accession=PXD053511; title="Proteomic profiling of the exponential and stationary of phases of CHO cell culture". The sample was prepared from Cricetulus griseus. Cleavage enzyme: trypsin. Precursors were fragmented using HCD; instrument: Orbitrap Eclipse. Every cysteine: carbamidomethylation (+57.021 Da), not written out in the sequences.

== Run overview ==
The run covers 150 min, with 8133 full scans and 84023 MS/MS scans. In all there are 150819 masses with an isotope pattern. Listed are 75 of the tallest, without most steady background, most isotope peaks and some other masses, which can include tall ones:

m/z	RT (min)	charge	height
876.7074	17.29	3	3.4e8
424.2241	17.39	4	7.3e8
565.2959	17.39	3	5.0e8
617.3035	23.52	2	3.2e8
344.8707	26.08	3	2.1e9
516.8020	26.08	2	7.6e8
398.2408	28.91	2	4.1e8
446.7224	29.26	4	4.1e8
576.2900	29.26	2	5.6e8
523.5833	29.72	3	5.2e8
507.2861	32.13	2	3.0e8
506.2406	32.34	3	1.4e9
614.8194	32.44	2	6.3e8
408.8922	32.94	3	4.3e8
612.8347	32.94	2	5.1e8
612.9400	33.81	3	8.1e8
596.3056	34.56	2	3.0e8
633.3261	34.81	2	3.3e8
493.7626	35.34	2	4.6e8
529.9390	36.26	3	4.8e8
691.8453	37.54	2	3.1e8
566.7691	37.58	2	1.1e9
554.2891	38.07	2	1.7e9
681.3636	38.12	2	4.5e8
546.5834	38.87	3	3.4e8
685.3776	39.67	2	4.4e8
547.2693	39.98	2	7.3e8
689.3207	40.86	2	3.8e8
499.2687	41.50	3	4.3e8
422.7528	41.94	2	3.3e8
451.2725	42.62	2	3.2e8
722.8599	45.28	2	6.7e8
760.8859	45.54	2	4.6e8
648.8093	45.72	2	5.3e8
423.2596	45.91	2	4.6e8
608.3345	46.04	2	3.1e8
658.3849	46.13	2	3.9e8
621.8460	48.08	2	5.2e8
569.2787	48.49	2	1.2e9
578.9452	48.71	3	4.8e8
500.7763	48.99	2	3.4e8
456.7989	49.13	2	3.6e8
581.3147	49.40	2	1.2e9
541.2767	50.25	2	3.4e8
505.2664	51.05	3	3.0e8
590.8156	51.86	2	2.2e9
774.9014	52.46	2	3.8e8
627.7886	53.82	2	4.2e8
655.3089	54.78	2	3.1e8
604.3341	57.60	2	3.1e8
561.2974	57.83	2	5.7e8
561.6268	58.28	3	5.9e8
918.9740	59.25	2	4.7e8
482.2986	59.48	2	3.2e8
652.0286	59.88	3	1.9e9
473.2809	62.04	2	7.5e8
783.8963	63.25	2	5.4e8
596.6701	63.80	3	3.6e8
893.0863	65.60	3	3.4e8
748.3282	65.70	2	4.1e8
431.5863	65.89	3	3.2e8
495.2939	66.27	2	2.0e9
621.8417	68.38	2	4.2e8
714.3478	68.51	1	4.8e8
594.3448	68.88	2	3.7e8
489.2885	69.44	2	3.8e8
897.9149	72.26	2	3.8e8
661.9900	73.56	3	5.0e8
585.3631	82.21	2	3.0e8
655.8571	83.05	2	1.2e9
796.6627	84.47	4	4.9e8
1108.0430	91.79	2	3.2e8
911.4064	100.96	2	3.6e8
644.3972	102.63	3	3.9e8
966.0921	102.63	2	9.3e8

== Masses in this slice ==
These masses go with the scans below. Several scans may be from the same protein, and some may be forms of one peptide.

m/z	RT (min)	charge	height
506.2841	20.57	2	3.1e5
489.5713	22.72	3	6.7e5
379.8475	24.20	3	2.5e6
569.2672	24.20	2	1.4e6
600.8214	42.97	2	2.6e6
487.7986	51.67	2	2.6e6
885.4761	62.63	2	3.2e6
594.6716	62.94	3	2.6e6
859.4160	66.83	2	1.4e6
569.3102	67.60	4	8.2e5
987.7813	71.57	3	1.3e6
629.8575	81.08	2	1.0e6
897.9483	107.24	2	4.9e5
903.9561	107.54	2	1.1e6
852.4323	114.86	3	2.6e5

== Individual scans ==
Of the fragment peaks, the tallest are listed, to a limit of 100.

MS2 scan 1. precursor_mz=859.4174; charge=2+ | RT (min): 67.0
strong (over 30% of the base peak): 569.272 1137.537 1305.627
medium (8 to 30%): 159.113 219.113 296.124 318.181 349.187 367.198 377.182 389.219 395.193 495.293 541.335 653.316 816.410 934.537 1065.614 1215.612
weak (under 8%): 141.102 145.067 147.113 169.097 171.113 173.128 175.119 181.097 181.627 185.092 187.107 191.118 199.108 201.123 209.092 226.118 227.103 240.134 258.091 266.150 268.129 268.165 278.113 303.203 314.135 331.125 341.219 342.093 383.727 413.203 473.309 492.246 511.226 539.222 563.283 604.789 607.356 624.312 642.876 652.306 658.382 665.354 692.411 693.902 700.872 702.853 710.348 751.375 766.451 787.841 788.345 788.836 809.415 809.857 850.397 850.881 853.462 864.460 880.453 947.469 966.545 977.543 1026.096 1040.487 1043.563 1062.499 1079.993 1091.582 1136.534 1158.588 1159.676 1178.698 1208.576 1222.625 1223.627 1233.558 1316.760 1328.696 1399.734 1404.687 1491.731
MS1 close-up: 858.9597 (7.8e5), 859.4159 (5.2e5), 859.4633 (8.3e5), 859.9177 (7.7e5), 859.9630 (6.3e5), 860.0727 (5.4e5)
Matches:
* EPSVPAPCAVSTAFER, 99%
From: La-related protein 4B isoform X2 (Larp4b, A0A8C2MX46)
Ions assigned: y(12) (1305.627), y(10) (1137.537), y(10)^2+ (569.272), b(4)-18 (395.193), y(12)^2+ (653.316), internal-SV-28 (159.113), internal-AF (219.113), b(3)-18 (296.124), internal-PA-28 (141.102), y(11) (1208.576), y(6) (710.348), internal-PA (169.097), y(1) (175.119), y(8) (880.453), b(4) (413.203), b(3) (314.135), b(2)-18 (209.092), internal-AF-28 (191.118), y(7) (809.415), y(9) (1040.487), b(5)-18 (492.246), y(14) (1491.731), a(2) (199.108), y(13)^2+ (702.853), internal-SV (187.107), y(13) (1404.687), b(2) (227.103), y(11)^2+ (604.789), internal-PAP (266.150), internal-VPA (268.165), internal-AV (171.113), b(6)-18 (563.283), internal-PC (258.091), internal-PS (185.092)

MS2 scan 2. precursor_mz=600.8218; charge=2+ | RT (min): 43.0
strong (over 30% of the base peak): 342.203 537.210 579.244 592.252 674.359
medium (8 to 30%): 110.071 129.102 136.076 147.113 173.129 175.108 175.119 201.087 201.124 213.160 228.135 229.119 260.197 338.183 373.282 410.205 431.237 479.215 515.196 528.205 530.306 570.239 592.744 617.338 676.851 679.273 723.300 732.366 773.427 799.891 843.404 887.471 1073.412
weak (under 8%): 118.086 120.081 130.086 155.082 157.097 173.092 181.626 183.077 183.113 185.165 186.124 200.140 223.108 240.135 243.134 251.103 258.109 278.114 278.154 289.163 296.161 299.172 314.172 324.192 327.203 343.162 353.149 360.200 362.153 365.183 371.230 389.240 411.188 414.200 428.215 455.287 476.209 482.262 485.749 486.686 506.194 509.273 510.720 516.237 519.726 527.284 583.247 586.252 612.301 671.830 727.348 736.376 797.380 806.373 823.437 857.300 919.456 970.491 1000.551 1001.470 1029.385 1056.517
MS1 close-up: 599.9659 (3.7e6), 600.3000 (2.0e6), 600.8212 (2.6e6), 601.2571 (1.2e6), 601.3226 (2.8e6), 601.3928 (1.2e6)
Matches:
* EALNVGSVAAGGR, 99%
From: histidine--tRNA ligase (Hars2, A0A8C2LW71)
Ions assigned: y(8) (674.359), y(10) (887.471), y(9) (773.427), b(2) (201.087), y(5) (431.237), y(7) (617.338), y(1) (175.119), b(4)-18 (410.205), y(6) (530.306), b(5)-18 (509.273), y(11) (1000.551), y(4) (360.200), a(2) (173.092), b(4) (428.215), b(3) (314.172), b(3)-18 (296.161), b(5) (527.284), b(9)-18 (823.437), y(3) (289.163), internal-LNV (327.203), internal-ALN (299.172), b(2)-18 (183.077), b(4)-17 (411.188)

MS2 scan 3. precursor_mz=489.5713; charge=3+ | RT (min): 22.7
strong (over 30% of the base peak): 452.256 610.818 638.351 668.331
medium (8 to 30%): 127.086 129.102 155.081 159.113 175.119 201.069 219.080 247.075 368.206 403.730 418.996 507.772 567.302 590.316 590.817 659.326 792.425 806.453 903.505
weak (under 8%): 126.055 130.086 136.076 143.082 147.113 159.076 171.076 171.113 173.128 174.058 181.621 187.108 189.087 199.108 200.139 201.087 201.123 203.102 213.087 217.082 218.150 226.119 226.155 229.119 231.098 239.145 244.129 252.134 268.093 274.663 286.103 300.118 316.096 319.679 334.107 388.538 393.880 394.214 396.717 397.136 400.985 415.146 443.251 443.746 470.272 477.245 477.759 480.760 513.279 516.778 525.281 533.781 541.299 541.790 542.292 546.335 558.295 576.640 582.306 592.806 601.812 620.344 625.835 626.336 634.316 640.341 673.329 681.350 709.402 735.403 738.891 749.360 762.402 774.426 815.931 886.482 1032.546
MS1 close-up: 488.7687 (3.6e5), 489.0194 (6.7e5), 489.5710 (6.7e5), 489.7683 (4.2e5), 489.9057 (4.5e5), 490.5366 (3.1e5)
Matches: no confident match

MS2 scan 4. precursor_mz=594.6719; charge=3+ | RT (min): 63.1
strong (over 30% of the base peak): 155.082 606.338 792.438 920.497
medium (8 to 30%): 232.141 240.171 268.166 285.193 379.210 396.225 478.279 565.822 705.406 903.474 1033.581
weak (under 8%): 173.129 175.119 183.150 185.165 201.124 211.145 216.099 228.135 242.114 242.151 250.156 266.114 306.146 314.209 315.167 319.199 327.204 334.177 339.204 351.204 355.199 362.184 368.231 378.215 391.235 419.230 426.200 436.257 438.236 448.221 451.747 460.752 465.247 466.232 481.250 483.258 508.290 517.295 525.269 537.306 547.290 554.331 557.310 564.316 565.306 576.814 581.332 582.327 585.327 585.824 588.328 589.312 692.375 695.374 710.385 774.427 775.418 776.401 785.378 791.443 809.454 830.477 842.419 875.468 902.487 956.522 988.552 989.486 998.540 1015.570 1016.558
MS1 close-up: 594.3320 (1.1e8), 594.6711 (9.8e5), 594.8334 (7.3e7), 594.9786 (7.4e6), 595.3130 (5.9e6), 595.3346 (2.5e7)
Matches: unknown
Seems to contain ions of: GPLQSVQVFGR, charge 2, m/z 594.33; its peaks: b(2) (155.082), y(1) (175.119), y(2) (232.141), b(3) (268.166), y(3) (379.210), b(4) (396.225), y(4) (478.279), b(5) (483.258), b(6) (582.327), y(5) (606.338), y(6) (705.406), b(7) (710.385), y(7) (792.438), b(8) (809.454), y(8) (920.497), b(9) (956.522), y(9) (1033.581)

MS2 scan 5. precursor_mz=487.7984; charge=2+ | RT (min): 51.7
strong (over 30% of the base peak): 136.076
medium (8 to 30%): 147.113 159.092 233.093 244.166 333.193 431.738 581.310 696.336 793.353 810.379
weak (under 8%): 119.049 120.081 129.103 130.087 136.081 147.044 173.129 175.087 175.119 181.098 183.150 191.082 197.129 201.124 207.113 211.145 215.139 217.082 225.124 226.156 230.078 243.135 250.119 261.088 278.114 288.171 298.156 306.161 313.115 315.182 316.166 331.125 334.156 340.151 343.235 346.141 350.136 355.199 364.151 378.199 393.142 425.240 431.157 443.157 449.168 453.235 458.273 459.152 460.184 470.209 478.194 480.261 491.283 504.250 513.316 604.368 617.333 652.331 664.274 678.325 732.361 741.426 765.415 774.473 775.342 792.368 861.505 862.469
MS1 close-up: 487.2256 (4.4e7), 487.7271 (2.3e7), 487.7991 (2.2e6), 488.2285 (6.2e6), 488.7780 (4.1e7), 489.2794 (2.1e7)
Matches:
* LSGLIIGSSK, 90%
From: La-related protein 4B isoform X2 (Larp4b, A0A8C2MX46)
Ions assigned: y(1) (147.113), y(1)-17 (130.087), y(1)-18 (129.103), b(2) (201.124), y(8) (774.473), y(9) (861.505), y(6) (604.368), y(5) (491.283), a(2) (173.129), y(4) (378.199)

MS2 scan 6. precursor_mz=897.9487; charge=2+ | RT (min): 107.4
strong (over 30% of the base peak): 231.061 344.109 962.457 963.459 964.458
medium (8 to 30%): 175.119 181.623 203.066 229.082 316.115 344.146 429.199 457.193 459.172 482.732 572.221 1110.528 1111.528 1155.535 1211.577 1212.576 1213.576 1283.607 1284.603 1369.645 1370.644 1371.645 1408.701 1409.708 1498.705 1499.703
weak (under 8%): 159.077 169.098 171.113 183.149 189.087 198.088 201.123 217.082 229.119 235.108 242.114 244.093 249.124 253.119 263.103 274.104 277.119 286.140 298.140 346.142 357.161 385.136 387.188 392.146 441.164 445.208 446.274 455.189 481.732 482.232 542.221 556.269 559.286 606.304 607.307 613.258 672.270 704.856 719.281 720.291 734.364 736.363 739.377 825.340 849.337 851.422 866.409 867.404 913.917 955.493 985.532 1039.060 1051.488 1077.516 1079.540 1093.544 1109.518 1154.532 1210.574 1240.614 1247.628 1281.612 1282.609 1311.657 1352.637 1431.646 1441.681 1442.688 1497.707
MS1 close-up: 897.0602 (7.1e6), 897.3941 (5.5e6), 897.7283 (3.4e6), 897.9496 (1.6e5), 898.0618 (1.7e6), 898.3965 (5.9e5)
Matches:
* GLDTPAFELTEMLTEK, 90%
From: histidine--tRNA ligase (Hars2, A0A8C2LW71)
Ions assigned: y(12) isotope (1409.708), y(12) (1408.701), y(10) (1240.614), y(9) (1093.544), y(12)^2+ (704.856), b(2) (171.113), b(4) (387.188), b(3) (286.140), y(7) (851.422), y(11) (1311.657)

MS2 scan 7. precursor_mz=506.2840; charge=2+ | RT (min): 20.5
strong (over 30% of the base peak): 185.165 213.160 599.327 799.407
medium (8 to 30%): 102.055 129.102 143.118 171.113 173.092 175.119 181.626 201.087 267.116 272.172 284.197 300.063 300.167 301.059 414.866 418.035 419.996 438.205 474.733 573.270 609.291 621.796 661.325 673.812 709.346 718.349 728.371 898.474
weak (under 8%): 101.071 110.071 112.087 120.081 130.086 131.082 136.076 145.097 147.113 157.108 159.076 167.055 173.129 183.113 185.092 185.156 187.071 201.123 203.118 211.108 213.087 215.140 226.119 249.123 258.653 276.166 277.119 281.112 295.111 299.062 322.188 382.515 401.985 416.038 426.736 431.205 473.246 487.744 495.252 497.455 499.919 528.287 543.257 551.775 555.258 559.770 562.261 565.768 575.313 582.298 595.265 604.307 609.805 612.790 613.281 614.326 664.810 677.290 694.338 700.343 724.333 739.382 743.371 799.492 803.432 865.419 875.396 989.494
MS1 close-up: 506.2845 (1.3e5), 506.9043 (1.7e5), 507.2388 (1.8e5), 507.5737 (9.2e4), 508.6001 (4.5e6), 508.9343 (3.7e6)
Matches:
* IVAEPQAQR, 99%
From: La-related protein 4B isoform X2 (Larp4b, A0A8C2MX46)
Ions assigned: y(7) (799.407), y(5) (599.327), a(2) (185.165), b(2) (213.160), y(1) (175.119), y(6) (728.371), b(3) (284.197), y(5)^2+ (300.167), y(8) (898.474), imm E (102.055), imm R-17 (112.087), imm Q (101.071), y(5)-17 (582.298), y(1)-18 (157.108)

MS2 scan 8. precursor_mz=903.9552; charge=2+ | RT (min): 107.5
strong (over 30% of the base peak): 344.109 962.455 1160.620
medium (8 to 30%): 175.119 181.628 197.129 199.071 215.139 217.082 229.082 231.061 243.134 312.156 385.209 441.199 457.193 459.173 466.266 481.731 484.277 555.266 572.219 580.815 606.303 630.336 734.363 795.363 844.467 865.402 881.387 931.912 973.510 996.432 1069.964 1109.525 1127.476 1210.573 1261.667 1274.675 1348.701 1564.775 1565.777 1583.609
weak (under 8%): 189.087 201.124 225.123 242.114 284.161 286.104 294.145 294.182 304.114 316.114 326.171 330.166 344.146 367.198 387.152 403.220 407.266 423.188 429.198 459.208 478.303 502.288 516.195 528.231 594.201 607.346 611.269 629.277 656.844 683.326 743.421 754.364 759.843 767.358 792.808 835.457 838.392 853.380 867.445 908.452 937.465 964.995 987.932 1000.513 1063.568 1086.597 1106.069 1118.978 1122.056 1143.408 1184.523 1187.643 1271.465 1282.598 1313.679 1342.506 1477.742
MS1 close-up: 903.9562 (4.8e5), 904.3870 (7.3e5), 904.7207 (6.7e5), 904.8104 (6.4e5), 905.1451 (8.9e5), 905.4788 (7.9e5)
Matches:
* EISESTPVEEVEALFK, 99%
From: La-related protein 4B isoform X2 (Larp4b, A0A8C2MX46)
Ions assigned: y(10) (1160.620), a(2) (215.139), b(2) (243.134), y(12) (1348.701), internal-STPV (385.209), y(11) (1261.667), y(14) isotope (1565.777), b(3)-18 (312.156), y(14) (1564.775), y(10)^2+ (580.815), b(4)-18 (441.199), internal-EVEA (429.198), y(4) (478.303), internal-SES-18 (286.104), y(2) (294.182), internal-SES (304.114), y(5) (607.346), b(6)-18 (629.277), b(5)-18 (528.231), b(2)-18 (225.123), y(13) (1477.742), y(7) (835.457), internal-PVE (326.171), y(3) (407.266), y(9) (1063.568), internal-PVEEVE (683.326), b(3) (330.166), b(4) (459.208)
Apparently also in the isolation window: TTVTVPTDGGPIEAVSTIETLPAWTR, charge 3, m/z 904.81; its peaks: y(1) (175.119), b(4) (403.220), b(5) (502.288), y(5) (630.336), y(6) (743.421), y(7) (844.467), y(8) (973.510), y(9) (1086.597), y(10) (1187.643), y(11) (1274.675)

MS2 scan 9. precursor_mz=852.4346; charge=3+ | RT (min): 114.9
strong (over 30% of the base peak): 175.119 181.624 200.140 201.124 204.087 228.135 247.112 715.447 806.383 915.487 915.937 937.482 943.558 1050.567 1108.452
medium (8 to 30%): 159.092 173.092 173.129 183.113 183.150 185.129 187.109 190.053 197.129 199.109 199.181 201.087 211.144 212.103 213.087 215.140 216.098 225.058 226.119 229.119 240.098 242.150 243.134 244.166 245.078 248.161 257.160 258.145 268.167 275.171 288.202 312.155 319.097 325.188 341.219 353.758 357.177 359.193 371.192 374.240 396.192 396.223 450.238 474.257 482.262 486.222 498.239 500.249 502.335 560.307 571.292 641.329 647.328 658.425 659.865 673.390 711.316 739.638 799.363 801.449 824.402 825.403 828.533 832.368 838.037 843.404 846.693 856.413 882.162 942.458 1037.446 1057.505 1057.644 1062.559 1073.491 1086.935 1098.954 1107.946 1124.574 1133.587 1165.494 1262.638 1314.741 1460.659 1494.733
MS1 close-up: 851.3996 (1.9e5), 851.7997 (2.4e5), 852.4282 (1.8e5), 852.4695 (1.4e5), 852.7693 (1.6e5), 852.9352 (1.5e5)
Matches:
* (ac)-MELAHSLLLNEEAFNQLGEVQK, 99%
From: HEAT repeat-containing protein 5A (Heatr5a, A0A9J7JIG3)
Ions assigned: b(8) (937.482), b(9) (1050.567), y(8) (915.487), b(7)-18 (806.383), y(9) (1062.559), b(7) isotope (825.403), b(7) (824.402), y(10) (1133.587), y(5) (560.307), b(11)^2+ (647.328), y(6) (673.390), y(3) (374.240), internal-LNE (357.177), y(11) (1262.638), y(2)-17 (258.145), y(7) (801.449), b(6) (711.316), y(2) (275.171), internal-LLN (341.219), y(2)-18 (257.160), internal-LNEE (486.222)
Apparently also in the isolation window: TVASPDVTVEAAVEQIDIGGVTLLR, charge 3, m/z 851.80; its peaks: y(1) (175.119), b(2) (201.124), y(2) (288.202), b(4) (359.193), y(4) (502.335), y(6) (658.425), y(7) (715.447), y(8) (828.533), y(9) (943.558)

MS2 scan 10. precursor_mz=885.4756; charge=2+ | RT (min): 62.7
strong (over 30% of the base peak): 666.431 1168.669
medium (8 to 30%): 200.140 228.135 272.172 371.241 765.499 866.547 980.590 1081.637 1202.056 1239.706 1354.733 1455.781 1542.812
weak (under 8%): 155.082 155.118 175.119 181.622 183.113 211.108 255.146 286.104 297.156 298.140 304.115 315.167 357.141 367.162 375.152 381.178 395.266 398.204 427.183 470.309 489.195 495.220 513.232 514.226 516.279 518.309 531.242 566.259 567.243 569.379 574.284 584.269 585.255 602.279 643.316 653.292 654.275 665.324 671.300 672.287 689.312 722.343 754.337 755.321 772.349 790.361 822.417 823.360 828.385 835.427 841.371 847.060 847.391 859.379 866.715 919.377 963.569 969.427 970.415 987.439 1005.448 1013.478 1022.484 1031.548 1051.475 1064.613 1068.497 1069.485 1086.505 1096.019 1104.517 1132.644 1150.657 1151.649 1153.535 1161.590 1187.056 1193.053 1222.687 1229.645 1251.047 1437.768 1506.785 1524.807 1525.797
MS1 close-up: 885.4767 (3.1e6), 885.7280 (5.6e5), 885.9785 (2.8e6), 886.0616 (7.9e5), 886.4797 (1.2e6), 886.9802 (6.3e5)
Matches:
* NLSTDASTNTVPVVVPR, 99%
From: La-related protein 4B isoform X2 (Larp4b, A0A8C2MX46)
Ions assigned: y(6) (666.431), y(11) (1168.669), y(2) (272.172), a(2) (200.140), y(10) (1081.637), b(2) (228.135), y(3) (371.241), y(9) (980.590), y(12) (1239.706), y(13) (1354.733), y(15) (1542.812), y(7) (765.499), y(8) (866.547), y(14) (1455.781), y(4) (470.309), y(1) (175.119), b(3) (315.167), b(6) (602.279), b(4)-18 (398.204), b(3)-18 (297.156), b(11)-18 (1086.505), b(10)-18 (987.439), b(6)-18 (584.269), y(11)-17 (1151.649), internal-STDA (375.152), internal-STD (304.115), b(5) (531.242), b(11) (1104.517), b(7) (689.312), b(7)-18 (671.300), y(11)-18 (1150.657), b(6)-17 (585.255), b(10) (1005.448), b(2)-17 (211.108), b(5)-18 (513.232), y(15)-17 (1525.797), internal-STD-18 (286.104), y(10)-17 (1064.613), b(3)-17 (298.140), b(7)-17 (672.287), b(8)-18 (772.349), y(5) (569.379), y(9)-17 (963.569), y(15)-18 (1524.807), y(14)-18 (1437.768), y(2)-17 (255.146), internal-VPVV (395.266), y(12)-17 (1222.687), b(8) (790.361), a(6) (574.284)

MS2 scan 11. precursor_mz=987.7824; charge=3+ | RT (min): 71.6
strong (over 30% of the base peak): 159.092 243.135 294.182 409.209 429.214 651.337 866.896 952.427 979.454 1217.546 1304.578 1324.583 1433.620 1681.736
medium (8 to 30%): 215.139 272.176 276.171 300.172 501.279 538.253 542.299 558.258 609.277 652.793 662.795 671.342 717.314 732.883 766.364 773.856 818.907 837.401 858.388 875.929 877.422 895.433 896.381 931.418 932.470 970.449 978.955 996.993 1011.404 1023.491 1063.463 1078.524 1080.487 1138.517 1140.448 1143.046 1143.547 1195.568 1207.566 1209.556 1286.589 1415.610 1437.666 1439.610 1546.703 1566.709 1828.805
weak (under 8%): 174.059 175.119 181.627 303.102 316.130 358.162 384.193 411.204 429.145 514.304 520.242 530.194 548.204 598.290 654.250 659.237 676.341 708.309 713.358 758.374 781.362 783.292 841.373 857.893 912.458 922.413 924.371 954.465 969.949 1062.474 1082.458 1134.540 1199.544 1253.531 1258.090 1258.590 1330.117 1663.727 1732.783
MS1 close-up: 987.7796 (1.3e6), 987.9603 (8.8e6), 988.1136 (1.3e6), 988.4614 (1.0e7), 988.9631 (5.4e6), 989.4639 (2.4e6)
Matches:
* (ac)-MESGTEEYELNGDLRPGSPGSPDASPAR, 99%
From: Ninjurin 1 (Ninj1, A0A8C2LX86)
Ions assigned: y(9)^2+ (429.214), y(15)^2+ (732.883), y(22)^2+ isotope (1143.547), y(21)^2+ (1078.524), y(11)-18 (1023.491), y(20)^2+ (996.993), y(13) (1195.568), y(18)^2+ (875.929), y(19)^2+ (932.470), y(22)^2+ (1143.046), y(23)^2+ (1207.566), y(5) (501.279), y(17)^2+ (818.907), y(24)^2+ isotope (1258.590), b(2) (303.102), y(14)^2+ (676.341), b(4)-18 (429.145), b(1) (174.059), b(6)-18 (659.237), y(10) (954.465), internal-YELN (520.242), y(26)^2+ (1330.117), y(22)-17^2+ (1134.540), y(7) (713.358), b(5)-18 (530.194), y(1) (175.119), y(24)^2+ (1258.090), b(5) (548.204), y(13)^2+ (598.290)
Apparently also in the isolation window: IEWLESHQDADIEDFK, charge 2, m/z 987.96; its peaks: b(2) (243.135), y(2) (294.182), y(3) (409.209), y(4) (538.253), b(4) (542.299), y(5) (651.337), b(5) (671.342), b(6) (758.374), y(6) (766.364), y(7) (837.401), b(7) (895.433), y(8) (952.427), y(9) (1080.487), b(9) (1138.517), b(10) (1209.556), y(10) (1217.546), y(11) (1304.578), b(11) (1324.583), y(12) (1433.620), b(12) (1437.666), y(13) (1546.703), b(13) (1566.709), b(14) (1681.736), y(14) (1732.783), b(15) (1828.805)

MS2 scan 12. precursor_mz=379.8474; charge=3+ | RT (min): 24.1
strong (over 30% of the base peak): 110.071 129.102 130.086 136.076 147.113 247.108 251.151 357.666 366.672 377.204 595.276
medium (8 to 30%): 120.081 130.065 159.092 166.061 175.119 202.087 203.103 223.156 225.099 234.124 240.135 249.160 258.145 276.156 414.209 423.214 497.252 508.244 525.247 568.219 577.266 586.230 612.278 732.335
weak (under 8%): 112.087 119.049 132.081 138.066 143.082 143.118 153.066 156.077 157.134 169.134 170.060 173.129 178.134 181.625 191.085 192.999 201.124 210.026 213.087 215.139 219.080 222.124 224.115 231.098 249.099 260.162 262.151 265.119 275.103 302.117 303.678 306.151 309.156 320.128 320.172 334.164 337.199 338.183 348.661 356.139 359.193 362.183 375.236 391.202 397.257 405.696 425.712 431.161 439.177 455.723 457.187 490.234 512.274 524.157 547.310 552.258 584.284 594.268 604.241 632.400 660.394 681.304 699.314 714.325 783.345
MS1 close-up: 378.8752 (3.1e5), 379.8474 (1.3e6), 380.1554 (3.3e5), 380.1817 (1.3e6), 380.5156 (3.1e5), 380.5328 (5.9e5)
Matches:
* EYLHSMTEK, 99%
From: Succinate dehydrogenase assembly factor 2, mitochondrial (Sdhaf2, A0A8C2MKQ9)
Ions assigned: imm Y (136.076), y(6)^2+ (366.672), y(5) (595.276), imm H (110.071), y(1)-18 (129.102), y(1) (147.113), internal-LH (251.151), y(3) (377.204), y(6)-18^2+ (357.666), y(1)-17 (130.086), y(7)^2+ (423.214), b(5)-18 (612.278), y(2)-18 (258.145), y(7)-18^2+ (414.209), b(4)-18 (525.247), y(6) (732.335), internal-LH-28 (223.156), internal-HS (225.099), y(2) (276.156), y(4) (508.244), internal-TE-28 (203.103), y(5)-18 (577.266), a(2) (265.119), internal-TE (231.098), internal-LHS (338.183), y(6)-18 (714.325), internal-SM (219.080), y(3)-18 (359.193), b(2)-18 (275.103), internal-SM-28 (191.085), internal-HSM (356.139), internal-SMT-18 (302.117), internal-SMT (320.128), internal-HSMT (457.187), internal-TE-18 (213.087), y(4)-18 (490.234), internal-LHS-18 (320.172)

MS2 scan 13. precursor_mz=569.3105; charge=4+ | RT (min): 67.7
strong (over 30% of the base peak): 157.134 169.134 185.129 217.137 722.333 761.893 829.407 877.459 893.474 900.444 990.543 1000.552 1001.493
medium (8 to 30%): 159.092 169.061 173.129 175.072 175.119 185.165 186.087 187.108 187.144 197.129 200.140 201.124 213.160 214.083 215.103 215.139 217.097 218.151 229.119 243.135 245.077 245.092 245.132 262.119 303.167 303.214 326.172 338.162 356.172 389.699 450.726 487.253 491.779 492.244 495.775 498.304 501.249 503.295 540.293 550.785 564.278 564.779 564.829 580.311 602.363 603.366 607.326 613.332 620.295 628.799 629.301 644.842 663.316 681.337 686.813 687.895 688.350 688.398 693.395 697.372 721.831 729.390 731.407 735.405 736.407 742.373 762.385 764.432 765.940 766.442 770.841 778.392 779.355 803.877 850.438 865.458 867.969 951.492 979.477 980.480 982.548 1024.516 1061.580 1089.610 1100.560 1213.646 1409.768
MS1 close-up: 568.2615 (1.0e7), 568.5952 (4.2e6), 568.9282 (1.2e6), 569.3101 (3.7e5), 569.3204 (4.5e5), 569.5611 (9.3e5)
Matches:
* ALAFHPVEPVLVTASEDHTLK, 99%
From: Striatin-3 (H671_5g15092, A0A061HZP0)
Ions assigned: a(2) (157.134), y(9) (1001.493), y(7) (829.407), y(8) (900.444), b(2) (185.129), internal-AFH (356.172), y(10) (1100.560), y(9)^2+ (501.249), y(16)^2+ (867.969), b(13)^2+ isotope (688.398), b(8) (865.458), b(13)^2+ (687.895), b(10) (1061.580), y(19)^3+ (697.372), y(10)^2+ (550.785), y(11) (1213.646), y(5) (613.332), y(6) (742.373), y(4) (498.304), y(11)^2+ (607.326), b(5) (540.293), y(9)-18^2+ (492.244), y(8)^2+ (450.726), y(13) (1409.768), internal-PVE (326.172)

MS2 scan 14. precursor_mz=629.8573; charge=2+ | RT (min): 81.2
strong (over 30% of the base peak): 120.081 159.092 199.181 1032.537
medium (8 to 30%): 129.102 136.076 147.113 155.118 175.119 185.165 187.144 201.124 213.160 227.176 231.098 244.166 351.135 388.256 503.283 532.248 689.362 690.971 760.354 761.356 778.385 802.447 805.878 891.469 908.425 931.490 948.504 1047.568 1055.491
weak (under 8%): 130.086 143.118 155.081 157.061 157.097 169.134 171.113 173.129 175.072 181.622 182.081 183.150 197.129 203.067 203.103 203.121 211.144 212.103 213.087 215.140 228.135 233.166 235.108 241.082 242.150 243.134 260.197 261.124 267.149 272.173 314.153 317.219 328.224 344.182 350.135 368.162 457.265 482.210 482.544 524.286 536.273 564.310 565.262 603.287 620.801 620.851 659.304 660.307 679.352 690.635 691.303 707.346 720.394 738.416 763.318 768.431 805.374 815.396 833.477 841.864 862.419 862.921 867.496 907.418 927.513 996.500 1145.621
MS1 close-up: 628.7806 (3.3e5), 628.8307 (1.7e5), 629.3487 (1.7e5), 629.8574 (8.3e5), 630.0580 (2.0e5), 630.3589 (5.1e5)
Matches:
* IITELWDAGIK, 99%
From: histidine--tRNA ligase (Hars2, A0A8C2LW71)
Ions assigned: y(9) (1032.537), a(2) (199.181), imm W (159.092), b(2) (227.176), y(7) (802.447), y(6) (689.362), y(1)-18 (129.102), y(8) (931.490), y(1) (147.113), y(4) (388.256), y(5) (503.283), y(10) (1145.621), b(4) (457.265), precursor-18^2+ (620.851), y(1)-17 (130.086), y(2) (260.197), y(3) (317.219), y(10)-18^2+ (564.310), b(3) (328.224), internal-ITE (344.182), b(6)-18 (738.416), internal-AGI (242.150)
Apparently also in the isolation window: VLVDLAIYEPK, charge 2, m/z 630.37; its peaks: b(2) (213.160), y(2) (244.166), y(4) (536.273), y(6) (720.394), y(7) (833.477), y(8) (948.504), y(9) (1047.568)

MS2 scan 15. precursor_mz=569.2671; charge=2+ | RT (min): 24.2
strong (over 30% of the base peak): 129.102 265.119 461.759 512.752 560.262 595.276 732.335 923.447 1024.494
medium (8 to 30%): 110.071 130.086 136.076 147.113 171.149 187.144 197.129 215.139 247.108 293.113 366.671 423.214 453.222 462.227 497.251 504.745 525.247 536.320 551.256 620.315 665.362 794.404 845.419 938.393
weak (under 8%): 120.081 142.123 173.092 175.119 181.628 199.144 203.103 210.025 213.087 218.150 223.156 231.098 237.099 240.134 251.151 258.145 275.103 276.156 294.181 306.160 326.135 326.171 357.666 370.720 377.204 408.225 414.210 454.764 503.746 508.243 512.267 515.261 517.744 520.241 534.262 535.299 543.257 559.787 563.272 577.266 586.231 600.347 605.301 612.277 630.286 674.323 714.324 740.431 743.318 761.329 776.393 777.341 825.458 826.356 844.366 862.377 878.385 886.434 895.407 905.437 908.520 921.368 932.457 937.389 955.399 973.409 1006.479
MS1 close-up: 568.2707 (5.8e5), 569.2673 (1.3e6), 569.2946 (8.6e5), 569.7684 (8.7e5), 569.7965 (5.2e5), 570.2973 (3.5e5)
Same neutral mass as scan 12, at another charge and at about the same time. Recurring here: scan 12's y(1), y(2), y(3), y(4), y(5), y(6), y(6)^2+ and y(7)^2+.
Matches:
* EYLHSMTEK, 99%
From: Succinate dehydrogenase assembly factor 2, mitochondrial (Sdhaf2, A0A8C2MKQ9)
Ions assigned: precursor-18^2+ (560.262), y(6) (732.335), y(5) (595.276), a(2) (265.119), y(1)-18 (129.102), y(6)^2+ (366.671), y(1) (147.113), y(7) (845.419), b(2) (293.113), y(7)^2+ (423.214), imm H (110.071), y(1)-17 (130.086), y(8)^2+ (504.745), imm Y (136.076), b(4)-18 (525.247), y(3) (377.204), b(8)-18 (973.409), b(2)-18 (275.103), internal-TE (231.098), internal-LH (251.151), internal-LH-28 (223.156), b(5)-18 (612.277), b(4) (543.257), y(6)-18 (714.324), y(4) (508.243), b(7)-18 (844.366), y(2)-18 (258.145), y(2) (276.156), internal-TE-28 (203.103), b(6)-18 (743.318), b(5) (630.286), b(7) (862.377), y(7)-18^2+ (414.210), y(6)-18^2+ (357.666), internal-TE-18 (213.087), y(5)-18 (577.266), b(6) (761.329), a(4) (515.261)

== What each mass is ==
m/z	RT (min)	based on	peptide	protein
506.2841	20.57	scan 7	IVAEPQAQR	Larp4b
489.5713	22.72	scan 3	unassigned	-
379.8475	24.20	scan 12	EYLHSMTEK	Sdhaf2
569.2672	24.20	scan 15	EYLHSMTEK	Sdhaf2
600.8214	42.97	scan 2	EALNVGSVAAGGR	Hars2
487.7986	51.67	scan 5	LSGLIIGSSK	Larp4b
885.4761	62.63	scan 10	NLSTDASTNTVPVVVPR	Larp4b
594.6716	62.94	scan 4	unassigned	-
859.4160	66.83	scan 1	EPSVPAPCAVSTAFER	Larp4b
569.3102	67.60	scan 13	ALAFHPVEPVLVTASEDHTLK	Striatin-3 (A0A061HZP0)
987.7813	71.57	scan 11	(ac)-MESGTEEYELNGDLRPGSPGSPDASPAR	Ninj1
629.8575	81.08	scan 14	IITELWDAGIK	Hars2
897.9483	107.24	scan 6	GLDTPAFELTEMLTEK	Hars2
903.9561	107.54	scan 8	EISESTPVEEVEALFK	Larp4b
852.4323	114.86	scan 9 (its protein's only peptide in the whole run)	(ac)-MELAHSLLLNEEAFNQLGEVQK	Heatr5a (rests on one peptide)

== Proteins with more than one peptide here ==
- Scans 1, 5, 7, 8 and 10: 5 peptides of La-related protein 4B isoform X2 (Larp4b, A0A8C2MX46). These scans cover residues 9-17, 241-256, 553-562 and 565-597 of its 737 residues.
- Scans 2, 6 and 14: 3 peptides of histidine--tRNA ligase (Hars2, A0A8C2LW71). These scans cover residues 93-108, 352-364 and 429-439 of its 507 residues.